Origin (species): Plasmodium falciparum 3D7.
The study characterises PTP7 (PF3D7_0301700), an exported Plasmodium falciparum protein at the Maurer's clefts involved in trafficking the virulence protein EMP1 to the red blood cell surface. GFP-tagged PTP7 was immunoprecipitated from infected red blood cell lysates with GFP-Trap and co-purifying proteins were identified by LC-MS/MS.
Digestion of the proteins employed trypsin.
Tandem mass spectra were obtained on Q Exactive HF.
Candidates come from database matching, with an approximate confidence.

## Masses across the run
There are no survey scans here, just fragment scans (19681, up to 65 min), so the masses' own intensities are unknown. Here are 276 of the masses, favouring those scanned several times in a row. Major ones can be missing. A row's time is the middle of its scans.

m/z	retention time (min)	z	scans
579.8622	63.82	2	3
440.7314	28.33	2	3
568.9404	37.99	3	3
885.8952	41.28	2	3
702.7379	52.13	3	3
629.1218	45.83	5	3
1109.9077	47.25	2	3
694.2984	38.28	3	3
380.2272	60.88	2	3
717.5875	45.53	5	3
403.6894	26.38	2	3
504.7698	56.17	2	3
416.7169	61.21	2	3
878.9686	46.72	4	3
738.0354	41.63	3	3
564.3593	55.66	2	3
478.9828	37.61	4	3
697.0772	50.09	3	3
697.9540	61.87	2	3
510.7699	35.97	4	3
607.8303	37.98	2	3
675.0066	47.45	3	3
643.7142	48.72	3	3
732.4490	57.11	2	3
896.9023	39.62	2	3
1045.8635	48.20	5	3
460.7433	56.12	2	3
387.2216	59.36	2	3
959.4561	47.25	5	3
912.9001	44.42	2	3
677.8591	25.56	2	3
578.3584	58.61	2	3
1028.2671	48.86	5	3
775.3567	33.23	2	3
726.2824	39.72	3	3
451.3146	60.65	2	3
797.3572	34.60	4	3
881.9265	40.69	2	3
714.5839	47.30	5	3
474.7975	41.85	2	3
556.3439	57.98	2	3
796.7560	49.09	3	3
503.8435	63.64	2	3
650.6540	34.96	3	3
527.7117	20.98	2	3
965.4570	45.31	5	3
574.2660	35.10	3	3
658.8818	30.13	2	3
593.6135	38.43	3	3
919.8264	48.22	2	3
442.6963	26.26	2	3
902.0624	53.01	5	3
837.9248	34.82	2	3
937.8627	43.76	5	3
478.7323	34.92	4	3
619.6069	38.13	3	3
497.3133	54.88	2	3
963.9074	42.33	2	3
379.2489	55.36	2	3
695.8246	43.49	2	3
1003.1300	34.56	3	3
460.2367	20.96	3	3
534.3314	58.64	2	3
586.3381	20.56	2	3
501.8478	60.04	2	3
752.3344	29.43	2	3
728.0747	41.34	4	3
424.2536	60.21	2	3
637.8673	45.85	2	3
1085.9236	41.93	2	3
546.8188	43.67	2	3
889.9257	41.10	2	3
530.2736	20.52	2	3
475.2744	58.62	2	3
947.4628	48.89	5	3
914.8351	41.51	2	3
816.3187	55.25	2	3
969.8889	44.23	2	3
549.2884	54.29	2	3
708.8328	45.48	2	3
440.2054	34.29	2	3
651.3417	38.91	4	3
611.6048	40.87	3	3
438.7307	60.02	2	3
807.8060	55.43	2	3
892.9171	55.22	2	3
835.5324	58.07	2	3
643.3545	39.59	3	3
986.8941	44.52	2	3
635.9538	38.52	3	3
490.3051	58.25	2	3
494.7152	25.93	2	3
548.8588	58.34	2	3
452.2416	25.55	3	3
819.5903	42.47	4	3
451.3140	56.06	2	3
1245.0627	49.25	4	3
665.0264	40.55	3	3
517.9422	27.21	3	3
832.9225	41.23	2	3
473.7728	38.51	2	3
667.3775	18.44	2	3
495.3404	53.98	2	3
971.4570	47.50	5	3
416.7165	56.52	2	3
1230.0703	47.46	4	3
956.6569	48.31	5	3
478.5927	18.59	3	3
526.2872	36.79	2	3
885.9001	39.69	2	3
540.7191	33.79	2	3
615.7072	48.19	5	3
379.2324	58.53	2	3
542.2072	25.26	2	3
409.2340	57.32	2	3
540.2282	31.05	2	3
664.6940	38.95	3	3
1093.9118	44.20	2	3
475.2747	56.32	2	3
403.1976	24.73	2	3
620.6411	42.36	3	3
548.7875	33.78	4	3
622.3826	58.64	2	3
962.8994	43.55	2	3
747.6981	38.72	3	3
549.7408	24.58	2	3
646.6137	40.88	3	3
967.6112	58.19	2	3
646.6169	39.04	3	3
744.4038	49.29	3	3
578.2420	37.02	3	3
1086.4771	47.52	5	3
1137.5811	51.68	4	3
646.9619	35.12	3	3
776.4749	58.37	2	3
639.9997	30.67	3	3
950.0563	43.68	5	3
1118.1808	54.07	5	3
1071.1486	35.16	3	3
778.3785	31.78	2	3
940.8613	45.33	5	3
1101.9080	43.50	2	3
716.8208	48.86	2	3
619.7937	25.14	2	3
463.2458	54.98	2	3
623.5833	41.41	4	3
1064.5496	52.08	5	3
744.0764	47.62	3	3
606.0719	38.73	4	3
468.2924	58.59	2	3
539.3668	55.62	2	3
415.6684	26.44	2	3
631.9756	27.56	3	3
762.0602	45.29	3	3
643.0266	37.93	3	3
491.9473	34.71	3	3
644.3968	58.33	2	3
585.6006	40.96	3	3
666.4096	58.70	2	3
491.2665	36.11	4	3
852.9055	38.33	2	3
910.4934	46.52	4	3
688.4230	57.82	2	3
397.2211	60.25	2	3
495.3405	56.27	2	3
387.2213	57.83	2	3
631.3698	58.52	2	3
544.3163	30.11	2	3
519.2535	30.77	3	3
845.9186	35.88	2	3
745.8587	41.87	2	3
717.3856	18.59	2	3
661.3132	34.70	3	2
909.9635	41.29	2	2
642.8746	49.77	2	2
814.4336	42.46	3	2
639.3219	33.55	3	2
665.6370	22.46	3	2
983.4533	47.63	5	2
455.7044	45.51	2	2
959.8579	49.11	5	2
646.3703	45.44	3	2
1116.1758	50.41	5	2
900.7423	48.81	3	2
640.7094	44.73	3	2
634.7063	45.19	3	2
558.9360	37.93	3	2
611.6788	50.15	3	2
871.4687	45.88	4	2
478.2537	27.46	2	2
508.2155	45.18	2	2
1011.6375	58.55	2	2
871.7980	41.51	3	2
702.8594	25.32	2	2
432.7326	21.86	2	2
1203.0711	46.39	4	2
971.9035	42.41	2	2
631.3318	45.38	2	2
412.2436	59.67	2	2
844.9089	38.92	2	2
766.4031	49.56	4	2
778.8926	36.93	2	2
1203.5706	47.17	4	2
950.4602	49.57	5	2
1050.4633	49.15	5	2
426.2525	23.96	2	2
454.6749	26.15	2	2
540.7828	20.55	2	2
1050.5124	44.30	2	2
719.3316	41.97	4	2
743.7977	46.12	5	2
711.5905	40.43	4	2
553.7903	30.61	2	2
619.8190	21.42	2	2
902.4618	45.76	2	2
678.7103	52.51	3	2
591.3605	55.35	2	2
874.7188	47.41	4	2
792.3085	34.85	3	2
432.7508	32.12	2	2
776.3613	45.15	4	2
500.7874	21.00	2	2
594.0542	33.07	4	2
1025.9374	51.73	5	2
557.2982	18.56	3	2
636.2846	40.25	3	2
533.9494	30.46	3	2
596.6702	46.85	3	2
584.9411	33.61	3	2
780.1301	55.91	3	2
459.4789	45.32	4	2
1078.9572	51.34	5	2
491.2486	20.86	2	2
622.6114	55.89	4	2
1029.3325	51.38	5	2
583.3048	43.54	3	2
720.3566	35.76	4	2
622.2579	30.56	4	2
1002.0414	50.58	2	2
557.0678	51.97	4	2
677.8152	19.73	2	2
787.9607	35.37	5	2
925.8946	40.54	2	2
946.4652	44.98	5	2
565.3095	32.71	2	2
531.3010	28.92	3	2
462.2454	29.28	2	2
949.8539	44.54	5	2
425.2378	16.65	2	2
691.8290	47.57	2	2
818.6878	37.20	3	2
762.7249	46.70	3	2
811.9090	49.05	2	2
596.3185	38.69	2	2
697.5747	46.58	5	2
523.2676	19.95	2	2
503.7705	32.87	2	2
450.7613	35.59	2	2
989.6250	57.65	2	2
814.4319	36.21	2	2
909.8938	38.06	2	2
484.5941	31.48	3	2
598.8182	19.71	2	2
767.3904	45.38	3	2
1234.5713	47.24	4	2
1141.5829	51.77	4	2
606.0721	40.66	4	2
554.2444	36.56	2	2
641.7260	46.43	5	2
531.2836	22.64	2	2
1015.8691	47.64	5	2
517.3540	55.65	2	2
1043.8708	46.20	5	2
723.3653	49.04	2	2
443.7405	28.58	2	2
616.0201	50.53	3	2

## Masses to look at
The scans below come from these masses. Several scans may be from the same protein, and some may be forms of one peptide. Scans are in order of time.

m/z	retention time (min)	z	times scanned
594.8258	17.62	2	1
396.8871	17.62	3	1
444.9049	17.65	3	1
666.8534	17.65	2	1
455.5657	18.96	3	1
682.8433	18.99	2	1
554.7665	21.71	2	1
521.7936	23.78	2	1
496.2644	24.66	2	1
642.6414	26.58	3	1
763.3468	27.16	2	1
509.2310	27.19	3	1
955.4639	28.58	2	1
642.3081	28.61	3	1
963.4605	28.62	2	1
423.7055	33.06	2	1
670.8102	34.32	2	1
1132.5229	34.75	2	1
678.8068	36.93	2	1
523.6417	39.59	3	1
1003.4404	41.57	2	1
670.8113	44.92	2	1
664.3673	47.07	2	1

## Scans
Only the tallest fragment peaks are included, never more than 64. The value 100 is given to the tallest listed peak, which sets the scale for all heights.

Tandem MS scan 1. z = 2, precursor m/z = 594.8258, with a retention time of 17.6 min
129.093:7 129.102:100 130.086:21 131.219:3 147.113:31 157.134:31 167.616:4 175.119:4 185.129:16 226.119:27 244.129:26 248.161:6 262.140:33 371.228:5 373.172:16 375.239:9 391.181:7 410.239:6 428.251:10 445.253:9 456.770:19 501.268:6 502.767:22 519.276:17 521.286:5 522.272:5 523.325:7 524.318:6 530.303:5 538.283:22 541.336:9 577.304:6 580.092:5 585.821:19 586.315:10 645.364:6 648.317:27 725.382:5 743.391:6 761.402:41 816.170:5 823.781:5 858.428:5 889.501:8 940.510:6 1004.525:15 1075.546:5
Fragment assignments: {"147.113": "y1 +K", "262.140": "y2 +D", "391.181": "y3 +E", "519.276": "y4 +K", "648.317": "y5 +E", "761.402": "y6 +I", "889.501": "y7 +K", "445.253": "y7 2+", "1004.525": "y8 +D", "502.767": "y8 2+", "538.283": "y9 2+ +A", "185.129": "b2 +LA", "428.251": "b4 +DK", "541.336": "b5 +I", "129.102": "y1-H2O", "130.086": "y1-NH3", "244.129": "y2-H2O", "373.172": "y3-H2O", "501.268": "y4-H2O", "743.391": "y6-H2O", "410.239": "b4-H2O", "523.325": "b5-H2O", "157.134": "a2", "585.821": "prec-H2O 2+", "586.315": "prec-NH3 2+", "371.228": "int(KIE)"}
Proposed sequence: LADKIEKEDK
Probability: 99%
Source protein: Endoplasmic reticulum chaperone BIP (PF3D7_0917900, Q8I2X4)

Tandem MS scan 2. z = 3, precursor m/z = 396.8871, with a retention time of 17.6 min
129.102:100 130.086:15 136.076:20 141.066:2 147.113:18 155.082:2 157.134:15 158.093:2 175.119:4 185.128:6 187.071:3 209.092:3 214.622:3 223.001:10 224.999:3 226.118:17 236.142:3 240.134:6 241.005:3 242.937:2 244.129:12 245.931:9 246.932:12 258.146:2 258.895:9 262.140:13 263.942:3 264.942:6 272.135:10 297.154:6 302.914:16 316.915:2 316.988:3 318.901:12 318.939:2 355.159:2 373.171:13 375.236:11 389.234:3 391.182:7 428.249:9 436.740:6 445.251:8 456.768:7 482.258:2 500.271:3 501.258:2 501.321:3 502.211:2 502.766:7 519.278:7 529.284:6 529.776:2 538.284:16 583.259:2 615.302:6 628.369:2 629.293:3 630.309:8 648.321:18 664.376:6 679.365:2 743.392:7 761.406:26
The same neutral mass as scan 1, at another charge and at about the same time. Shared peaks include scan 1's y2, y3, y4, y5, y6, y7 2+, y8 2+ and y9 2+.
Fragment assignments: {"147.113": "y1 +K", "262.140": "y2 +D", "391.182": "y3 +E", "519.278": "y4 +K", "648.321": "y5 +E", "761.406": "y6 +I", "445.251": "y7 2+ +K", "502.766": "y8 2+ +D", "538.284": "y9 2+ +A", "185.128": "b2 +LA", "428.249": "b4 +DK", "129.102": "y1-H2O", "130.086": "y1-NH3", "244.129": "y2-H2O", "373.171": "y3-H2O", "501.258": "y4-H2O", "630.309": "y5-H2O", "743.392": "y6-H2O", "436.740": "y7-NH3 2+", "529.284": "y9-H2O 2+", "529.776": "y9-NH3 2+", "157.134": "a2", "187.071": "int(AD)", "240.134": "int(EK-H2O)", "258.146": "int(EK)", "500.271": "int(IEKE)", "502.211": "int(EKED)"}
Proposed sequence: LADKIEKEDK
Probability: 99%
Source protein: Endoplasmic reticulum chaperone BIP (PF3D7_0917900, Q8I2X4)

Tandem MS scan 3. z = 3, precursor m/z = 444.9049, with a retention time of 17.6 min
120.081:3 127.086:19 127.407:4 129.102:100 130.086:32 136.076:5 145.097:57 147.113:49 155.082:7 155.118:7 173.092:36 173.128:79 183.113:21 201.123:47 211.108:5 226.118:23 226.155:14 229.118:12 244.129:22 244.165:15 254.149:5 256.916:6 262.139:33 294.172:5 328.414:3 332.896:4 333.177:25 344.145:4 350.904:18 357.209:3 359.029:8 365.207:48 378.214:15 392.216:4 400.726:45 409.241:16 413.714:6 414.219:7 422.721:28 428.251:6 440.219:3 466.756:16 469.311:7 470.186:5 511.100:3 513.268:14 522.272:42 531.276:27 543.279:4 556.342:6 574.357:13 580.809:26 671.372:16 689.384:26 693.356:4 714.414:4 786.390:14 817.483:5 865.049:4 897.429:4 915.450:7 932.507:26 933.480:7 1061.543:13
Fragment assignments: {"147.113": "y1 +K", "262.139": "y2 +D", "333.177": "y3 +A", "574.357": "y5 +KL", "689.384": "y6 +D", "817.483": "y7 +K", "409.241": "y7 2+", "932.507": "y8 +D", "466.756": "y8 2+", "1061.543": "y9 +E", "531.276": "y9 2+", "580.809": "y10 2+ +V", "173.092": "b2 +AT", "129.102": "y1-H2O", "130.086": "y1-NH3", "244.129": "y2-H2O", "428.251": "y4-H2O", "556.342": "y5-H2O", "671.372": "y6-H2O", "400.726": "y7-NH3 2+", "522.272": "y9-H2O 2+", "155.082": "b2-H2O", "254.149": "b3-H2O", "145.097": "a2", "244.165": "a3", "173.128": "int(TV-CO)", "183.113": "int(TV-H2O)", "201.123": "int(TV)", "211.108": "int(VE-H2O)", "229.118": "int(VE)", "344.145": "int(VED)"}
Proposed sequence: ATVEDKDKLADK
Probability: 99%
Source protein: Endoplasmic reticulum chaperone BIP (PF3D7_0917900, Q8I2X4)

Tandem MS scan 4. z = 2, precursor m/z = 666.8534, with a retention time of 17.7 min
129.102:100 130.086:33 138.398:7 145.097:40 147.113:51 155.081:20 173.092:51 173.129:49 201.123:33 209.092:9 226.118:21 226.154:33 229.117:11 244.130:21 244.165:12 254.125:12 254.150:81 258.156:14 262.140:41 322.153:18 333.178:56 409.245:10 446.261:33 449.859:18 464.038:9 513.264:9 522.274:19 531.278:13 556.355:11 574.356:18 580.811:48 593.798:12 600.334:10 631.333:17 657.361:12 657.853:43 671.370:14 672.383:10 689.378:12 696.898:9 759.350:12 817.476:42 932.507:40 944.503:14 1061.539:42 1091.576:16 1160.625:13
The same neutral mass as scan 3, in a different charge state and at about the same time. Shared peaks include that scan's y5, y6, y7, y7 2+, y8, y9, y9 2+ and y10 2+.
Fragment assignments: {"147.113": "y1 +K", "262.140": "y2 +D", "333.178": "y3 +A", "446.261": "y4 +L", "574.356": "y5 +K", "689.378": "y6 +D", "817.476": "y7 +K", "409.245": "y7 2+", "932.507": "y8 +D", "1061.539": "y9 +E", "531.278": "y9 2+", "1160.625": "y10 +V", "580.811": "y10 2+", "631.333": "y11 2+ +T", "173.092": "b2 +AT", "759.350": "b7", "593.798": "b11 2+", "129.102": "y1-H2O", "130.086": "y1-NH3", "244.130": "y2-H2O", "671.370": "y6-H2O", "522.274": "y9-H2O 2+", "155.081": "b2-H2O", "254.150": "b3-H2O", "145.097": "a2", "244.165": "a3", "657.853": "prec-H2O 2+", "173.129": "int(TV-CO)", "201.123": "int(TV)", "229.117": "int(VE)"}
Proposed sequence: ATVEDKDKLADK
Probability: 99%
Source protein: Endoplasmic reticulum chaperone BIP (PF3D7_0917900, Q8I2X4)

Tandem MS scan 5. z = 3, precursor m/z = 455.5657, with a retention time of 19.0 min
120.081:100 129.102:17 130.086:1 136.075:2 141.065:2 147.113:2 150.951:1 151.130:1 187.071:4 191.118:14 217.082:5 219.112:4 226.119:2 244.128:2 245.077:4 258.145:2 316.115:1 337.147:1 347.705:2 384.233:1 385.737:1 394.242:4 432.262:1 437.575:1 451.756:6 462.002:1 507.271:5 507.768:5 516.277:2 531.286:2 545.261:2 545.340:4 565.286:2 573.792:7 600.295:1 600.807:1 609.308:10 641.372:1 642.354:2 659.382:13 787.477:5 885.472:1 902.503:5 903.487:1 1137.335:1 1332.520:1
Fragment assignments: {"147.113": "y1 +K", "545.340": "y4 +LRE", "659.382": "y5 +N", "787.477": "y6 +K", "394.242": "y6 2+", "902.503": "y7 +D", "451.756": "y7 2+", "516.277": "y8 2+ +E", "573.792": "y9 2+ +D", "609.308": "y10 2+ +A", "219.112": "b2 +FA", "129.102": "y1-H2O", "130.086": "y1-NH3", "258.145": "y2-H2O", "641.372": "y5-H2O", "642.354": "y5-NH3", "885.472": "y7-NH3", "507.271": "y8-H2O 2+", "507.768": "y8-NH3 2+", "191.118": "a2", "187.071": "int(AD)", "217.082": "int(DE-CO)", "244.128": "int(DK)", "245.077": "int(DE)", "316.115": "int(ADE)", "384.233": "int(NLR)", "120.081": "imm F"}
Proposed sequence: FADEDKNLREK
Probability: 99%
Source protein: Endoplasmic reticulum chaperone BIP (PF3D7_0917900, Q8I2X4)

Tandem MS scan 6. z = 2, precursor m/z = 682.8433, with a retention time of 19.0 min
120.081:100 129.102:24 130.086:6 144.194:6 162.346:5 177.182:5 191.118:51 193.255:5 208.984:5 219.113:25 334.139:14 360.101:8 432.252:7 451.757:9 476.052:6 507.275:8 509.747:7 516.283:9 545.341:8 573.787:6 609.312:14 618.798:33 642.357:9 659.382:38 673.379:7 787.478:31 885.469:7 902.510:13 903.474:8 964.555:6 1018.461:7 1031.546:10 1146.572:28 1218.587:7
The same neutral mass as scan 5, in a different charge state and at about the same time. Shared peaks include scan 5's y4, y5, y6, y7, y7 2+, y8 2+, y9 2+ and y10 2+.
Fragment assignments: {"432.252": "y3 +REK", "545.341": "y4 +L", "659.382": "y5 +N", "787.478": "y6 +K", "902.510": "y7 +D", "451.757": "y7 2+", "1031.546": "y8 +E", "516.283": "y8 2+", "1146.572": "y9 +D", "573.787": "y9 2+", "609.312": "y10 2+ +A", "219.113": "b2 +FA", "334.139": "b3 +D", "1218.587": "b10", "129.102": "y1-H2O", "130.086": "y1-NH3", "642.357": "y5-NH3", "885.469": "y7-NH3", "507.275": "y8-H2O 2+", "191.118": "a2", "360.101": "int(DED)", "120.081": "imm F"}
Proposed sequence: FADEDKNLREK
Probability: 99%
Source protein: Endoplasmic reticulum chaperone BIP (PF3D7_0917900, Q8I2X4)

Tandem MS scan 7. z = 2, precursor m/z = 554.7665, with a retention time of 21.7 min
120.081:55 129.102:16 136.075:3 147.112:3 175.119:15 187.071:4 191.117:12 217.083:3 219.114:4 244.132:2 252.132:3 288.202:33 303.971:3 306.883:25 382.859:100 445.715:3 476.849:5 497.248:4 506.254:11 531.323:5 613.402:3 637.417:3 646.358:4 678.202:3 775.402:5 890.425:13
Compared with scan 6, the neutral mass is about 256.15 Da lighter. The peaks in common include scan 6's b2. Shifted by that mass, divided by the ion's charge: that scan's y6 to 531.323 (y4 here), y7 to 646.358 (y5 here), y8 to 775.402 (y6 here), y9 to 890.425 (y7 here), y9 2+ to 445.715 (y7 2+ here).
Fragment assignments: {"175.119": "y1 +R", "288.202": "y2 +L", "531.323": "y4 +KN[Deamidated]", "646.358": "y5 +D", "775.402": "y6 +E", "890.425": "y7 +D", "445.715": "y7 2+", "219.114": "b2 +FA", "191.117": "a2", "187.071": "int(AD)", "244.132": "int(DK)", "120.081": "imm F"}
Proposed sequence: FADEDKN[Deamidated]LR
Probability: 98%
Source protein: Endoplasmic reticulum chaperone BIP (PF3D7_0917900, Q8I2X4)

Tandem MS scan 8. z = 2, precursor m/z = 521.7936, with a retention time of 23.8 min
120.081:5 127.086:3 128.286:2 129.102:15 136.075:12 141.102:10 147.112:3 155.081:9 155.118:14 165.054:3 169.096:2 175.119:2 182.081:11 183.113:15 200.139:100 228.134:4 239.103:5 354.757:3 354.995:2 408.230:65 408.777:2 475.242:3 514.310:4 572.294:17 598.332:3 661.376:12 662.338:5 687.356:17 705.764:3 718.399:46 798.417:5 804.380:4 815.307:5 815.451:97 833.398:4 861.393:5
Fragment assignments: {"147.112": "y1 +K", "514.310": "y4 +NRP", "661.376": "y5 +F", "718.399": "y6 +G", "815.451": "y7 +P", "408.230": "y7 2+", "228.134": "b2 +NI", "129.102": "y1-H2O", "200.139": "a2", "127.086": "int(PG-CO)", "155.081": "int(PG)", "475.242": "int(GFNR)", "572.294": "int(PGFNR)", "120.081": "imm F"}
Proposed sequence: NIPGFNRPK
Probability: 99%
Source protein: Polyadenylate-binding protein 2, putative (PF3D7_0923900, Q8I2R8)

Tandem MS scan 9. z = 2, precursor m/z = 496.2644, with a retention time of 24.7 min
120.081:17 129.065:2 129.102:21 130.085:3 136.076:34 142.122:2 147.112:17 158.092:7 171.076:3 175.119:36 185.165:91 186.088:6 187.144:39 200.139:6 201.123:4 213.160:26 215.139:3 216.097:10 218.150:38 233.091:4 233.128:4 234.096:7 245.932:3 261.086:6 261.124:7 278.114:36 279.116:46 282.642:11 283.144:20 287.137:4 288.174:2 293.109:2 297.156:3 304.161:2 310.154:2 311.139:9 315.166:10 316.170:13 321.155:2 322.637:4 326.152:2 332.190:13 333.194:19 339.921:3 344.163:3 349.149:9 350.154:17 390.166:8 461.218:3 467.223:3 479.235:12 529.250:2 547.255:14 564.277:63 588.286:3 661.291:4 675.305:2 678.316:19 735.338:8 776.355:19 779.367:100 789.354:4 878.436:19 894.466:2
Fragment assignments: {"175.119": "y1 +R", "304.161": "y2 +E", "467.223": "y3 +Y", "564.277": "y4 +P", "282.642": "y4 2+", "678.316": "y5 +N", "779.367": "y6 +T", "878.436": "y7 +V", "213.160": "b2 +IV", "158.092": "y1-NH3", "287.137": "y2-NH3", "547.255": "y4-NH3", "661.291": "y5-NH3", "185.165": "a2", "201.123": "int(VT)", "216.097": "int(TN)", "233.128": "int(PY-CO)", "261.124": "int(PY)", "297.156": "int(VTN-H2O)", "315.166": "int(VTN)", "390.166": "int(PYE)", "136.076": "imm Y"}
Proposed sequence: IVTNPYER
Probability: 99%
Source protein: Polyadenylate-binding protein 2, putative (PF3D7_0923900, Q8I2R8)

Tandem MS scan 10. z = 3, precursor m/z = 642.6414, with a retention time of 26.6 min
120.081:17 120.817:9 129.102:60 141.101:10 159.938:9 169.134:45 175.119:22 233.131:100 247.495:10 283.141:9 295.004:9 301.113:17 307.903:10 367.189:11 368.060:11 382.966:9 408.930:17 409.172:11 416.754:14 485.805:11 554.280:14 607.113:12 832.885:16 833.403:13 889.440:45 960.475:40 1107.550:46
Fragment assignments: {"175.119": "y1 +R", "889.440": "y7", "960.475": "y8 +A", "1107.550": "y9 +F", "554.280": "y9 2+", "832.885": "y14 2+", "233.131": "a2", "301.113": "int(NDA)", "120.081": "imm F"}
Proposed sequence: M[Oxidation]INDAEKFADEDKNLR selected as M+1
Probability: 90%
Source protein: Endoplasmic reticulum chaperone BIP (PF3D7_0917900, Q8I2X4)

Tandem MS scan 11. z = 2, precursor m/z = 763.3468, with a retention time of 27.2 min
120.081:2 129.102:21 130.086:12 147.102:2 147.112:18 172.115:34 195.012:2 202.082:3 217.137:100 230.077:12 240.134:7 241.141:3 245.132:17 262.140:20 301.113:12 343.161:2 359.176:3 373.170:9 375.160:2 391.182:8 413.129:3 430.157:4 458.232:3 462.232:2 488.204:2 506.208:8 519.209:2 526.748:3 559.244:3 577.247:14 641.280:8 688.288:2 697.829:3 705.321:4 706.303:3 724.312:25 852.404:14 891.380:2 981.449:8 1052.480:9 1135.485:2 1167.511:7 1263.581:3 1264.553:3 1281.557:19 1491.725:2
Fragment assignments: {"147.112": "y1 +K", "262.140": "y2 +D", "391.182": "y3 +E", "506.208": "y4 +D", "577.247": "y5 +A", "724.312": "y6 +F", "852.404": "y7 +K", "981.449": "y8 +E", "1052.480": "y9 +A", "526.748": "y9 2+", "1167.511": "y10 +D", "1281.557": "y11 +N", "641.280": "y11 2+", "697.829": "y12 2+ +I", "245.132": "b2 +MI", "359.176": "b3 +N", "1264.553": "b11", "129.102": "y1-H2O", "130.086": "y1-NH3", "373.170": "y3-H2O", "488.204": "y4-H2O", "559.244": "y5-H2O", "706.303": "y6-H2O", "217.137": "a2", "202.082": "int(ND-CO)", "230.077": "int(ND)", "301.113": "int(NDA)", "343.161": "int(IND)", "430.157": "int(NDAE)", "462.232": "int(KFAD)", "120.081": "imm F"}
Proposed sequence: MINDAEKFADEDK
Probability: 99%
Source protein: Endoplasmic reticulum chaperone BIP (PF3D7_0917900, Q8I2X4)

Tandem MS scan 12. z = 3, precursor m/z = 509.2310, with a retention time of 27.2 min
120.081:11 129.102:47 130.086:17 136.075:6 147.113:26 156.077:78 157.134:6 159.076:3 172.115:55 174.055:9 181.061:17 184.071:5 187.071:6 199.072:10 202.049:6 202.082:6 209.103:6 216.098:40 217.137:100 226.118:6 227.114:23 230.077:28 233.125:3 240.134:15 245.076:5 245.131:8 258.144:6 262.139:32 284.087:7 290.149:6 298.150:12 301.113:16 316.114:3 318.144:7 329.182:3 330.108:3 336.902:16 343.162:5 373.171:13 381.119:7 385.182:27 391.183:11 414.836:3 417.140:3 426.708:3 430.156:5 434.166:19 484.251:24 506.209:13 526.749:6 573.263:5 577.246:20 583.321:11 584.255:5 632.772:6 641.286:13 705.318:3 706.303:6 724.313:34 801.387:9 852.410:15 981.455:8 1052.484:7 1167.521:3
The same neutral mass as scan 11, at another charge and at about the same time. Recurring here: that scan's y5, y6, y7, y8, y9, y9 2+, y10 and y11 2+.
Fragment assignments: {"147.113": "y1 +K", "262.139": "y2 +D", "391.183": "y3 +E", "506.209": "y4 +D", "577.246": "y5 +A", "724.313": "y6 +F", "852.410": "y7 +K", "426.708": "y7 2+", "981.455": "y8 +E", "1052.484": "y9 +A", "526.749": "y9 2+", "1167.521": "y10 +D", "584.255": "y10 2+", "641.286": "y11 2+ +N", "245.131": "b2 +MI", "632.772": "b11 2+", "129.102": "y1-H2O", "130.086": "y1-NH3", "373.171": "y3-H2O", "706.303": "y6-H2O", "217.137": "a2", "301.113": "int(NDA)", "316.114": "int(DAE)", "329.182": "int(AEK)", "343.162": "int(IND)", "430.156": "int(NDAE)", "120.081": "imm F"}
Proposed sequence: MINDAEKFADEDK
Probability: 99%
Source protein: Endoplasmic reticulum chaperone BIP (PF3D7_0917900, Q8I2X4)

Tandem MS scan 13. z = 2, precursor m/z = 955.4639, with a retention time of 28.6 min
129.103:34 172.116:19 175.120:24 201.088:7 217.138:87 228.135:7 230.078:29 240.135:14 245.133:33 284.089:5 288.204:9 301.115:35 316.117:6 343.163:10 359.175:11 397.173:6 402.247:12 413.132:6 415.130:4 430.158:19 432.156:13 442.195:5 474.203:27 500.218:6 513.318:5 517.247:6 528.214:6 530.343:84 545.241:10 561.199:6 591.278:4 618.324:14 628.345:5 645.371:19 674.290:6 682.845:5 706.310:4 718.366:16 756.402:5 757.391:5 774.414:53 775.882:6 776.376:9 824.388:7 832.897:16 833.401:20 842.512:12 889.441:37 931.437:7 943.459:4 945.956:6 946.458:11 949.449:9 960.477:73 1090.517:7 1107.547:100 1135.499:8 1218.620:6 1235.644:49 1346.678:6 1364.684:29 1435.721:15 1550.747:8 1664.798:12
Fragment assignments: {"175.120": "y1 +R", "288.204": "y2 +L", "402.247": "y3 +N", "530.343": "y4 +K", "645.371": "y5 +D", "774.414": "y6 +E", "889.441": "y7 +D", "960.477": "y8 +A", "1107.547": "y9 +F", "1235.644": "y10 +K", "618.324": "y10 2+", "1364.684": "y11 +E", "682.845": "y11 2+", "1435.721": "y12 +A", "718.366": "y12 2+", "1550.747": "y13 +D", "775.882": "y13 2+", "1664.798": "y14 +N", "832.897": "y14 2+", "245.133": "b2 +MI", "359.175": "b3 +N", "474.203": "b4 +D", "545.241": "b5 +A", "674.290": "b6 +E", "949.449": "b8 +KF", "513.318": "y4-NH3", "628.345": "y5-NH3", "756.402": "y6-H2O", "757.391": "y6-NH3", "943.459": "y8-NH3", "1090.517": "y9-NH3", "1218.620": "y10-NH3", "1346.678": "y11-H2O", "824.388": "y14-NH3 2+", "528.214": "b5-NH3", "931.437": "b8-H2O", "217.138": "a2", "517.247": "a5", "945.956": "prec-H2O 2+", "946.458": "prec-NH3 2+", "201.088": "int(AE)", "228.135": "int(IN)", "230.078": "int(ND)", "301.115": "int(NDA)", "316.117": "int(DAE)", "343.163": "int(IND)", "430.158": "int(NDAE)", "833.401": "y14 2+ 13C"}
Proposed sequence: MINDAEKFADEDKNLR selected as M+1
Probability: 99%
Source protein: Endoplasmic reticulum chaperone BIP (PF3D7_0917900, Q8I2X4)

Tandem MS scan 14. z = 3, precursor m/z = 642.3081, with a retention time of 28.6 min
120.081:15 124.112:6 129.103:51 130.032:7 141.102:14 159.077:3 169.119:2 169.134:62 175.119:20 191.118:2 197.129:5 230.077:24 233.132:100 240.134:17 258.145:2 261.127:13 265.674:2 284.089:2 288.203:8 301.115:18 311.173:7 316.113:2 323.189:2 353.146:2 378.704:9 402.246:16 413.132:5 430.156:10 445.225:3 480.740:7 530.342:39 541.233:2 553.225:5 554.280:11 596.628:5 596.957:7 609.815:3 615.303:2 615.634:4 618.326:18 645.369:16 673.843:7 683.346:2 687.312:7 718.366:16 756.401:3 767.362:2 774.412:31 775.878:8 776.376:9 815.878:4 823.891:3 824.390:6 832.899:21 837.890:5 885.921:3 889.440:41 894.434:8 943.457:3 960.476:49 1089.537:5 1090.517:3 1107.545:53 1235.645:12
Fragment assignments: {"175.119": "y1 +R", "288.203": "y2 +L", "402.246": "y3 +N", "530.342": "y4 +K", "265.674": "y4 2+", "645.369": "y5 +D", "323.189": "y5 2+", "774.412": "y6 +E", "889.440": "y7 +D", "445.225": "y7 2+", "960.476": "y8 +A", "480.740": "y8 2+", "1107.545": "y9 +F", "554.280": "y9 2+", "1235.645": "y10 +K", "618.326": "y10 2+", "718.366": "y12 2+ +AE", "775.878": "y13 2+ +D", "832.899": "y14 2+ +N", "261.127": "b2 +M[Oxidation]I", "756.401": "y6-H2O", "378.704": "y6-H2O 2+", "943.457": "y8-NH3", "1089.537": "y9-H2O", "1090.517": "y9-NH3", "609.815": "y10-NH3 2+", "673.843": "y11-H2O 2+", "767.362": "y13-NH3 2+", "823.891": "y14-H2O 2+", "824.390": "y14-NH3 2+", "197.129": "b2-CH4SO", "311.173": "b3-CH4SO", "233.132": "a2", "230.077": "int(ND)", "240.134": "int(EK-H2O)", "258.145": "int(EK)", "301.115": "int(NDA)", "316.113": "int(DAE)", "430.156": "int(NDAE)", "120.081": "imm F", "776.376": "y13 2+ 13C"}
Proposed sequence: M[Oxidation]INDAEKFADEDKNLR
Probability: 99%
Source protein: Endoplasmic reticulum chaperone BIP (PF3D7_0917900, Q8I2X4)

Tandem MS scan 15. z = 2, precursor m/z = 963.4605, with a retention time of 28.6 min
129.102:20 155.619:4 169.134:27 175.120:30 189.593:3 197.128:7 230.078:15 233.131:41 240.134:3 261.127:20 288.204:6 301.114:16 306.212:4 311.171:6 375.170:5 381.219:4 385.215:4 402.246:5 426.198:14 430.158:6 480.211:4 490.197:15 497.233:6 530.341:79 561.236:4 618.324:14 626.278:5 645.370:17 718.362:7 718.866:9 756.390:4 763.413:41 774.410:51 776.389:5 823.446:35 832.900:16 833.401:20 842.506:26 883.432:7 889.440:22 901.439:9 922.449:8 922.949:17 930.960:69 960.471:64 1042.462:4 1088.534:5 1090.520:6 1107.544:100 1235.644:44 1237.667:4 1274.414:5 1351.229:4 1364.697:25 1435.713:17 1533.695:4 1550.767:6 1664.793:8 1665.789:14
Fragment assignments: {"175.120": "y1 +R", "288.204": "y2 +L", "402.246": "y3 +N", "530.341": "y4 +K", "645.370": "y5 +D", "774.410": "y6 +E", "889.440": "y7 +D", "960.471": "y8 +A", "1107.544": "y9 +F", "1235.644": "y10 +K", "618.324": "y10 2+", "1364.697": "y11 +E", "1435.713": "y12 +A", "718.362": "y12 2+", "1664.793": "y14 +ND", "832.900": "y14 2+", "261.127": "b2 +M[Oxidation]I", "375.170": "b3 +N", "490.197": "b4 +D", "561.236": "b5 +A", "385.215": "y3-NH3", "1090.520": "y9-NH3", "197.128": "b2-CH4SO", "311.171": "b3-CH4SO", "426.198": "b4-CH4SO", "497.233": "b5-CH4SO", "626.278": "b6-CH4SO", "901.439": "b8-CH4SO", "233.131": "a2", "930.960": "prec-CH4SO 2+", "230.078": "int(ND)", "301.114": "int(NDA)", "430.158": "int(NDAE)", "718.866": "y12 2+ 13C", "833.401": "y14 2+ 13C", "1665.789": "y14 13C"}
Proposed sequence: M[Oxidation]INDAEKFADEDKNLR selected as M+1
Probability: 99%
Source protein: Endoplasmic reticulum chaperone BIP (PF3D7_0917900, Q8I2X4)

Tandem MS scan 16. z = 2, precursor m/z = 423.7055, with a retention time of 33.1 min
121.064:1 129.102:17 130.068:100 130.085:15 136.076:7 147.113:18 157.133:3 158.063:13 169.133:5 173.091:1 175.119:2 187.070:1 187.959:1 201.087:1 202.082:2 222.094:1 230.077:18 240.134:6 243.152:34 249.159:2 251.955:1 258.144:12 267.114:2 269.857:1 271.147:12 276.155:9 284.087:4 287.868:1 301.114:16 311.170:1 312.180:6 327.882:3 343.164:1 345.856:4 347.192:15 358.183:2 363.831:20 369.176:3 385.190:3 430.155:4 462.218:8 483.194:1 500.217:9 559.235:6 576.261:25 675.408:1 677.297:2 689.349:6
Fragment assignments: {"147.113": "y1 +K", "276.155": "y2 +E", "347.192": "y3 +A", "462.218": "y4 +D", "576.261": "y5 +N", "689.349": "y6 +I", "158.063": "b1 +[Delta:H(2)C(2)]-M", "271.147": "b2 +I", "385.190": "b3 +N", "500.217": "b4 +D", "129.102": "y1-H2O", "130.085": "y1-NH3", "258.144": "y2-H2O", "559.235": "y5-NH3", "483.194": "b4-NH3", "130.068": "a1", "243.152": "a2", "173.091": "int(AE-CO)", "187.070": "int(DA)", "201.087": "int(AE)", "202.082": "int(ND-CO)", "230.077": "int(ND)", "301.114": "int(NDA)", "343.164": "int(IND)", "430.155": "int(NDAE)"}
Proposed sequence: [Delta:H(2)C(2)]-MINDAEK
Probability: 85%
Close rivals: something unlisted [15%]
Source protein: Endoplasmic reticulum chaperone BIP (PF3D7_0917900, Q8I2X4)

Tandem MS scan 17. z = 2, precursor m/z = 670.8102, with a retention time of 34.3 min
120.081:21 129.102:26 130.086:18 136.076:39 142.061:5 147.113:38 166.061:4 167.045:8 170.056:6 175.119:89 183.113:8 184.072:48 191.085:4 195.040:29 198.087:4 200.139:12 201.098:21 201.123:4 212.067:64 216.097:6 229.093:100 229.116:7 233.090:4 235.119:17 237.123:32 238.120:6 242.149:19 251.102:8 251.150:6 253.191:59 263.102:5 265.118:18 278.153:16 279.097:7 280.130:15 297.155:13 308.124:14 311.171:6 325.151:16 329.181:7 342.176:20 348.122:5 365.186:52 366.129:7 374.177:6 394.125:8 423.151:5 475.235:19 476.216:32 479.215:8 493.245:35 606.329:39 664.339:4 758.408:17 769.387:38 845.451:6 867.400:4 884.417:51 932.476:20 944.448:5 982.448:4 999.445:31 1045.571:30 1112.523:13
Fragment assignments: {"147.113": "y1 +K", "278.153": "y2 +M", "365.186": "y3 +S", "493.245": "y4 +Q", "606.329": "y5 +I", "769.387": "y6 +Y", "884.417": "y7 +N[Deamidated]", "999.445": "y8 +D", "1112.523": "y9 +L", "229.093": "b2 +NN", "342.176": "b3 +L", "129.102": "y1-H2O", "130.086": "y1-NH3", "475.235": "y4-H2O", "476.216": "y4-NH3", "212.067": "b2-NH3", "325.151": "b3-NH3", "201.098": "a2", "198.087": "int(QS-H2O)", "201.123": "int(LD-CO)", "216.097": "int(QS)", "229.116": "int(LD)", "242.149": "int(IQ)", "251.102": "int(N[Deamidated]Y-CO)", "279.097": "int(N[Deamidated]Y)", "311.171": "int(IQS-H2O)", "329.181": "int(IQS)", "394.125": "int(DN[Deamidated]Y)", "136.076": "imm Y"}
Proposed sequence: NNLDN[Deamidated]YIQSMK
Probability: 99%
Source protein: Endoplasmic reticulum chaperone BIP (PF3D7_0917900, Q8I2X4)

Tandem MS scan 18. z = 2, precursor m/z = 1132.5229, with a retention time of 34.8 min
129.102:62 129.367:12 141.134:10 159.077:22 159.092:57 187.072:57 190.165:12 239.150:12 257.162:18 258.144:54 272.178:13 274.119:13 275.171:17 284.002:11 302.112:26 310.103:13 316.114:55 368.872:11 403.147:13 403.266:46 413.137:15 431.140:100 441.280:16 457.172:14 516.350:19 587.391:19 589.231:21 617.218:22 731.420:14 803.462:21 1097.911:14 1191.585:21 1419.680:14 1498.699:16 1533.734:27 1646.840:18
Fragment assignments: {"275.171": "y2 +QK", "403.266": "y3 +K", "516.350": "y4 +L", "587.391": "y5 +A", "803.462": "y7 +SE", "1191.585": "y11", "1419.680": "y13 +NN", "187.072": "b2 +DA", "316.114": "b3 +E", "431.140": "b4 +D", "617.218": "b5 +W", "129.102": "y1-H2O", "257.162": "y2-H2O", "258.144": "y2-NH3", "159.077": "a2", "403.147": "a4", "274.119": "int(DW-CO)", "302.112": "int(DW)", "441.280": "int(ALKQ)", "159.092": "imm W"}
Proposed sequence: DAEDWLNNNSN[Deamidated]ADSEALKQK selected as M+1
Probability: 55%
Close rivals: DAEDWLNNNSNADSEALKQK selected as M+2 [25%]; something unlisted [20%]
Source protein: Endoplasmic reticulum chaperone BIP (PF3D7_0917900, Q8I2X4)

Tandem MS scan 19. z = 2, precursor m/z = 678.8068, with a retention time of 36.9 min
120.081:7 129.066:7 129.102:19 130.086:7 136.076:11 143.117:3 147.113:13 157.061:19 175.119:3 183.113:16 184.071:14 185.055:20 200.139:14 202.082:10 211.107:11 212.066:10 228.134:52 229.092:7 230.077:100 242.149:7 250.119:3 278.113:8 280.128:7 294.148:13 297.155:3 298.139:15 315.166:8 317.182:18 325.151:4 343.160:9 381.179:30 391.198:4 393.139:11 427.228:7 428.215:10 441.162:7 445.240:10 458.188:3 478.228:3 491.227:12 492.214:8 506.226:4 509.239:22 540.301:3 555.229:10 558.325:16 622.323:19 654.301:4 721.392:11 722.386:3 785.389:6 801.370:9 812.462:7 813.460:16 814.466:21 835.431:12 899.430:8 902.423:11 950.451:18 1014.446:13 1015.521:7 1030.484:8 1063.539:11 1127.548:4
Compared with scan 17, the neutral mass is about 15.99 Da heavier. Recurring here: that scan's y1. Moved by the same mass: that scan's y2 to 294.148, y3 to 381.179, y4 to 509.239, y5 to 622.323, y6 to 785.389.
Fragment assignments: {"147.113": "y1 +K", "294.148": "y2 +M[Oxidation]", "381.179": "y3 +S", "509.239": "y4 +Q", "622.323": "y5 +I", "785.389": "y6 +Y", "899.430": "y7 +N", "1014.446": "y8 +D", "1127.548": "y9 +L", "230.077": "b2 +NN[Deamidated]", "343.160": "b3 +L", "458.188": "b4 +D", "129.102": "y1-H2O", "130.086": "y1-NH3", "317.182": "y3-CH4SO", "445.240": "y4-CH4SO", "491.227": "y4-H2O", "492.214": "y4-NH3", "558.325": "y5-CH4SO", "721.392": "y6-CH4SO", "835.431": "y7-CH4SO", "1063.539": "y9-CH4SO", "212.066": "b2-H2O", "325.151": "b3-H2O", "441.162": "b4-NH3", "202.082": "a2", "315.166": "a3", "242.149": "int(IQ)", "250.119": "int(NY-CO)", "278.113": "int(NY)", "391.198": "int(NYI)", "393.139": "int(DNY)", "506.226": "int(LDNY)", "136.076": "imm Y"}
Proposed sequence: NN[Deamidated]LDNYIQSM[Oxidation]K
Probability: 60%
Close rivals: N[Deamidated]NLDNYIQSM[Oxidation]K [35%]
Source protein: Endoplasmic reticulum chaperone BIP (PF3D7_0917900, Q8I2X4)

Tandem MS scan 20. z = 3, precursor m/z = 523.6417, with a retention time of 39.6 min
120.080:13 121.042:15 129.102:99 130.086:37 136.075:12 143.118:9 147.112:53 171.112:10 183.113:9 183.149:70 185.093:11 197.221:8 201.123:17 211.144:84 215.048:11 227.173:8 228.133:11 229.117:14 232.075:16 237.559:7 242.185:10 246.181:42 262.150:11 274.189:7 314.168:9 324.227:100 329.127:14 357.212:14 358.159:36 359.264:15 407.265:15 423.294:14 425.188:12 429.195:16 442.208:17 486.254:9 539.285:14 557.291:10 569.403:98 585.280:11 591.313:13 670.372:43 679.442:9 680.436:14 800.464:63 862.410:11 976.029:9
Fragment assignments: {"147.112": "y1 +K", "246.181": "y2 +V", "359.264": "y3 +I", "569.403": "y5 +PI", "800.464": "y7 +CQ", "242.185": "b2 +LK", "357.212": "b3 +D", "670.372": "b6 +LEA", "129.102": "y1-H2O", "130.086": "y1-NH3", "680.436": "y6-NH3", "314.168": "int(LEA)", "324.227": "int(PII)", "329.127": "int(CQP)", "358.159": "int(DLE)", "423.294": "int(PIIV)", "429.195": "int(DLEA)", "442.208": "int(CQPI)", "486.254": "int(KDLE)"}
Proposed sequence: LKDLEAVCQPIIVK
Probability: 99%
Source protein: Endoplasmic reticulum chaperone BIP (PF3D7_0917900, Q8I2X4)

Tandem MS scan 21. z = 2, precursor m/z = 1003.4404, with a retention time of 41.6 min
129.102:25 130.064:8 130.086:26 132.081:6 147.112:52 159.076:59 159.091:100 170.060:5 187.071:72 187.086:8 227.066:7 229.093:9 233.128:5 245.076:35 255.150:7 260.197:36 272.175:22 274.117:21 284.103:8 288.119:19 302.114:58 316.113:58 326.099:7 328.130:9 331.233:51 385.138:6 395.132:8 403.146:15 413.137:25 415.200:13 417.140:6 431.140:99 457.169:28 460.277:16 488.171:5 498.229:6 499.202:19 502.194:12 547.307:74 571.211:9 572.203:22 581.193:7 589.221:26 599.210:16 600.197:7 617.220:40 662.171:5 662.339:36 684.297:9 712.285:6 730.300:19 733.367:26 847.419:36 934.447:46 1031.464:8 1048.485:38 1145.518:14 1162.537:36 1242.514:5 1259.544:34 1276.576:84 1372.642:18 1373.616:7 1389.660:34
Fragment assignments: {"147.112": "y1 +K", "260.197": "y2 +L", "331.233": "y3 +A", "460.277": "y4 +E", "547.307": "y5 +S", "662.339": "y6 +D", "733.367": "y7 +A", "847.419": "y8 +N", "934.447": "y9 +S", "1048.485": "y10 +N", "1162.537": "y11 +N", "1276.576": "y12 +N", "1389.660": "y13 +L", "187.071": "b2 +DA", "316.113": "b3 +E", "431.140": "b4 +D", "617.220": "b5 +W", "730.300": "b6 +L", "129.102": "y1-H2O", "130.086": "y1-NH3", "1031.464": "y10-NH3", "1145.518": "y11-NH3", "1259.544": "y12-NH3", "1372.642": "y13-NH3", "599.210": "b5-H2O", "712.285": "b6-H2O", "159.076": "a2", "288.119": "a3", "403.146": "a4", "589.221": "a5", "227.066": "int(ED-H2O)", "229.093": "int(NN)", "245.076": "int(ED)", "274.117": "int(DW-CO)", "302.114": "int(DW)", "415.200": "int(DWL)", "502.194": "int(AEDW)", "159.091": "imm W"}
Proposed sequence: DAEDWLNNNSNADSEALK
Probability: 99%
Source protein: Endoplasmic reticulum chaperone BIP (PF3D7_0917900, Q8I2X4)

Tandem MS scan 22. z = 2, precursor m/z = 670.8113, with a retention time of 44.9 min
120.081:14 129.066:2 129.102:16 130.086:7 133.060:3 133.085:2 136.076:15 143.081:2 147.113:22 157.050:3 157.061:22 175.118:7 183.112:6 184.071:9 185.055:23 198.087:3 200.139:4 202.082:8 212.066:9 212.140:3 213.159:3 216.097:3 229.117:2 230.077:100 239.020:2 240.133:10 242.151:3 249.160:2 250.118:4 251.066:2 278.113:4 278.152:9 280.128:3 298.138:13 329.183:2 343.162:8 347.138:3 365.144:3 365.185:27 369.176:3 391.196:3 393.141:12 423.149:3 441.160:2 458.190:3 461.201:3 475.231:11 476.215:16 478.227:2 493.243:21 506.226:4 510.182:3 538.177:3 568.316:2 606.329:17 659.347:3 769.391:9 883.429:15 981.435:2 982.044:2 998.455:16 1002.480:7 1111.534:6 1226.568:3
The same precursor as scan 17, but 11 min later. A modification may sit on another residue here, which would move the fragments between the two sites. The peaks in common include that scan's y1, y2, y3, y4, y5 and y6.
Fragment assignments: {"147.113": "y1 +K", "278.152": "y2 +M", "365.185": "y3 +S", "493.243": "y4 +Q", "606.329": "y5 +I", "769.391": "y6 +Y", "883.429": "y7 +N", "998.455": "y8 +D", "1111.534": "y9 +L", "1226.568": "y10 +N[Deamidated]", "230.077": "b2 +NN[Deamidated]", "343.162": "b3 +L", "458.190": "b4 +D", "129.102": "y1-H2O", "130.086": "y1-NH3", "475.231": "y4-H2O", "476.215": "y4-NH3", "981.435": "y8-NH3", "212.066": "b2-H2O", "441.160": "b4-NH3", "202.082": "a2", "198.087": "int(QS-H2O)", "216.097": "int(QS)", "229.117": "int(N[Deamidated]L)", "242.151": "int(IQ)", "250.118": "int(NY-CO)", "278.113": "int(NY)", "329.183": "int(IQS)", "347.138": "int(QSM)", "391.196": "int(NYI)", "393.141": "int(DNY)", "506.226": "int(LDNY)", "136.076": "imm Y"}
Proposed sequence: NN[Deamidated]LDNYIQSMK
Probability: 80%
Close rivals: N[Deamidated]NLDNYIQSMK [15%]
Source protein: Endoplasmic reticulum chaperone BIP (PF3D7_0917900, Q8I2X4)

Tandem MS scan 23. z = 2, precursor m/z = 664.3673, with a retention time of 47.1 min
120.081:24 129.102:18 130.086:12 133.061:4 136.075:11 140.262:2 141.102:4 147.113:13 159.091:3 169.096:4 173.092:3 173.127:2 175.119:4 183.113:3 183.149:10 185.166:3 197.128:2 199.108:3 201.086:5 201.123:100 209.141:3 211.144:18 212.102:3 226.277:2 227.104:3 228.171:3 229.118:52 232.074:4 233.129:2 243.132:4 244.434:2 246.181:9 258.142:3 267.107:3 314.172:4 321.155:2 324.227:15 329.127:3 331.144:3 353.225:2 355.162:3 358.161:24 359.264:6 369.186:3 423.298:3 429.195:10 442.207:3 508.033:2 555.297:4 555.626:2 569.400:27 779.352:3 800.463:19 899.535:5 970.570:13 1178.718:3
Compared with scan 20, this peptide measures about 241.18 Da lighter. Shared peaks include that scan's y1, y2, y3, y5 and y7. Moved by the same mass: scan 20's b6 to 429.195 (b4 here).
Fragment assignments: {"147.113": "y1 +K", "246.181": "y2 +V", "359.264": "y3 +I", "569.400": "y5 +PI", "800.463": "y7 +CQ", "899.535": "y8 +V", "970.570": "y9 +A", "229.118": "b2 +DL", "358.161": "b3 +E", "429.195": "b4 +A", "129.102": "y1-H2O", "130.086": "y1-NH3", "228.171": "y2-H2O", "201.123": "a2", "173.092": "int(EA-CO)", "183.149": "int(PI-CO)", "201.086": "int(EA)", "211.144": "int(PI)", "232.074": "int(CQ)", "243.132": "int(LE)", "314.172": "int(LEA)", "324.227": "int(PII)", "329.127": "int(CQP)", "331.144": "int(VCQ)", "423.298": "int(PIIV)", "442.207": "int(CQPI)"}
Proposed sequence: DLEAVCQPIIVK
Probability: 99%
Source protein: Endoplasmic reticulum chaperone BIP (PF3D7_0917900, Q8I2X4)

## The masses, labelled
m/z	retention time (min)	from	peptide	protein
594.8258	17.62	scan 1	LADKIEKEDK	Endoplasmic reticulum chaperone BIP (Q8I2X4)
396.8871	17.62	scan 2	LADKIEKEDK	Endoplasmic reticulum chaperone BIP (Q8I2X4)
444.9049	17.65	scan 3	ATVEDKDKLADK	Endoplasmic reticulum chaperone BIP (Q8I2X4)
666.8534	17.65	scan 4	ATVEDKDKLADK	Endoplasmic reticulum chaperone BIP (Q8I2X4)
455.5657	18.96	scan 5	FADEDKNLREK	Endoplasmic reticulum chaperone BIP (Q8I2X4)
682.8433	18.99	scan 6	FADEDKNLREK	Endoplasmic reticulum chaperone BIP (Q8I2X4)
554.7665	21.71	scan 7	FADEDKN[Deamidated]LR	Endoplasmic reticulum chaperone BIP (Q8I2X4)
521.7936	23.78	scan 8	NIPGFNRPK	Polyadenylate-binding protein 2, putative (Q8I2R8)
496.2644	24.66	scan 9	IVTNPYER	Polyadenylate-binding protein 2, putative (Q8I2R8)
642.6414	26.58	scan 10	M[Oxidation]INDAEKFADEDKNLR selected as M+1	Endoplasmic reticulum chaperone BIP (Q8I2X4)
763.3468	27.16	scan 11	MINDAEKFADEDK	Endoplasmic reticulum chaperone BIP (Q8I2X4)
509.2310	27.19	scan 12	MINDAEKFADEDK	Endoplasmic reticulum chaperone BIP (Q8I2X4)
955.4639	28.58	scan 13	MINDAEKFADEDKNLR selected as M+1	Endoplasmic reticulum chaperone BIP (Q8I2X4)
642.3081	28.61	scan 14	M[Oxidation]INDAEKFADEDKNLR	Endoplasmic reticulum chaperone BIP (Q8I2X4)
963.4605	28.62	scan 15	M[Oxidation]INDAEKFADEDKNLR selected as M+1	Endoplasmic reticulum chaperone BIP (Q8I2X4)
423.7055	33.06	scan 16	[Delta:H(2)C(2)]-MINDAEK	Endoplasmic reticulum chaperone BIP (Q8I2X4)
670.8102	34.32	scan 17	NNLDN[Deamidated]YIQSMK	Endoplasmic reticulum chaperone BIP (Q8I2X4)
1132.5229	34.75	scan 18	DAEDWLNNNSN[Deamidated]ADSEALKQK selected as M+1 (uncertain)	Endoplasmic reticulum chaperone BIP (Q8I2X4)
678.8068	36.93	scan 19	NN[Deamidated]LDNYIQSM[Oxidation]K (site uncertain)	Endoplasmic reticulum chaperone BIP (Q8I2X4)
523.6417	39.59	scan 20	LKDLEAVCQPIIVK	Endoplasmic reticulum chaperone BIP (Q8I2X4)
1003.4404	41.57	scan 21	DAEDWLNNNSNADSEALK	Endoplasmic reticulum chaperone BIP (Q8I2X4)
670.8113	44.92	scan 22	NN[Deamidated]LDNYIQSMK (site uncertain)	Endoplasmic reticulum chaperone BIP (Q8I2X4)
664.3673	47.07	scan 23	DLEAVCQPIIVK	Endoplasmic reticulum chaperone BIP (Q8I2X4)

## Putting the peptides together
- Scans 1, 2, 3, 4, 5, 6, 7, 10, 11, 12, 13, 14, 15, 16, 17, 18, 19, 20, 21, 22 and 23: 12 peptides of Endoplasmic reticulum chaperone BIP (PF3D7_0917900, Q8I2X4). These scans cover residues 537-554, 559-587 and 596-629 of its 652 residues.
- Scans 8 and 9: 2 peptides of Polyadenylate-binding protein 2, putative (PF3D7_0923900, Q8I2R8). These scans cover residues 149-157 and 194-201 of its 202 residues.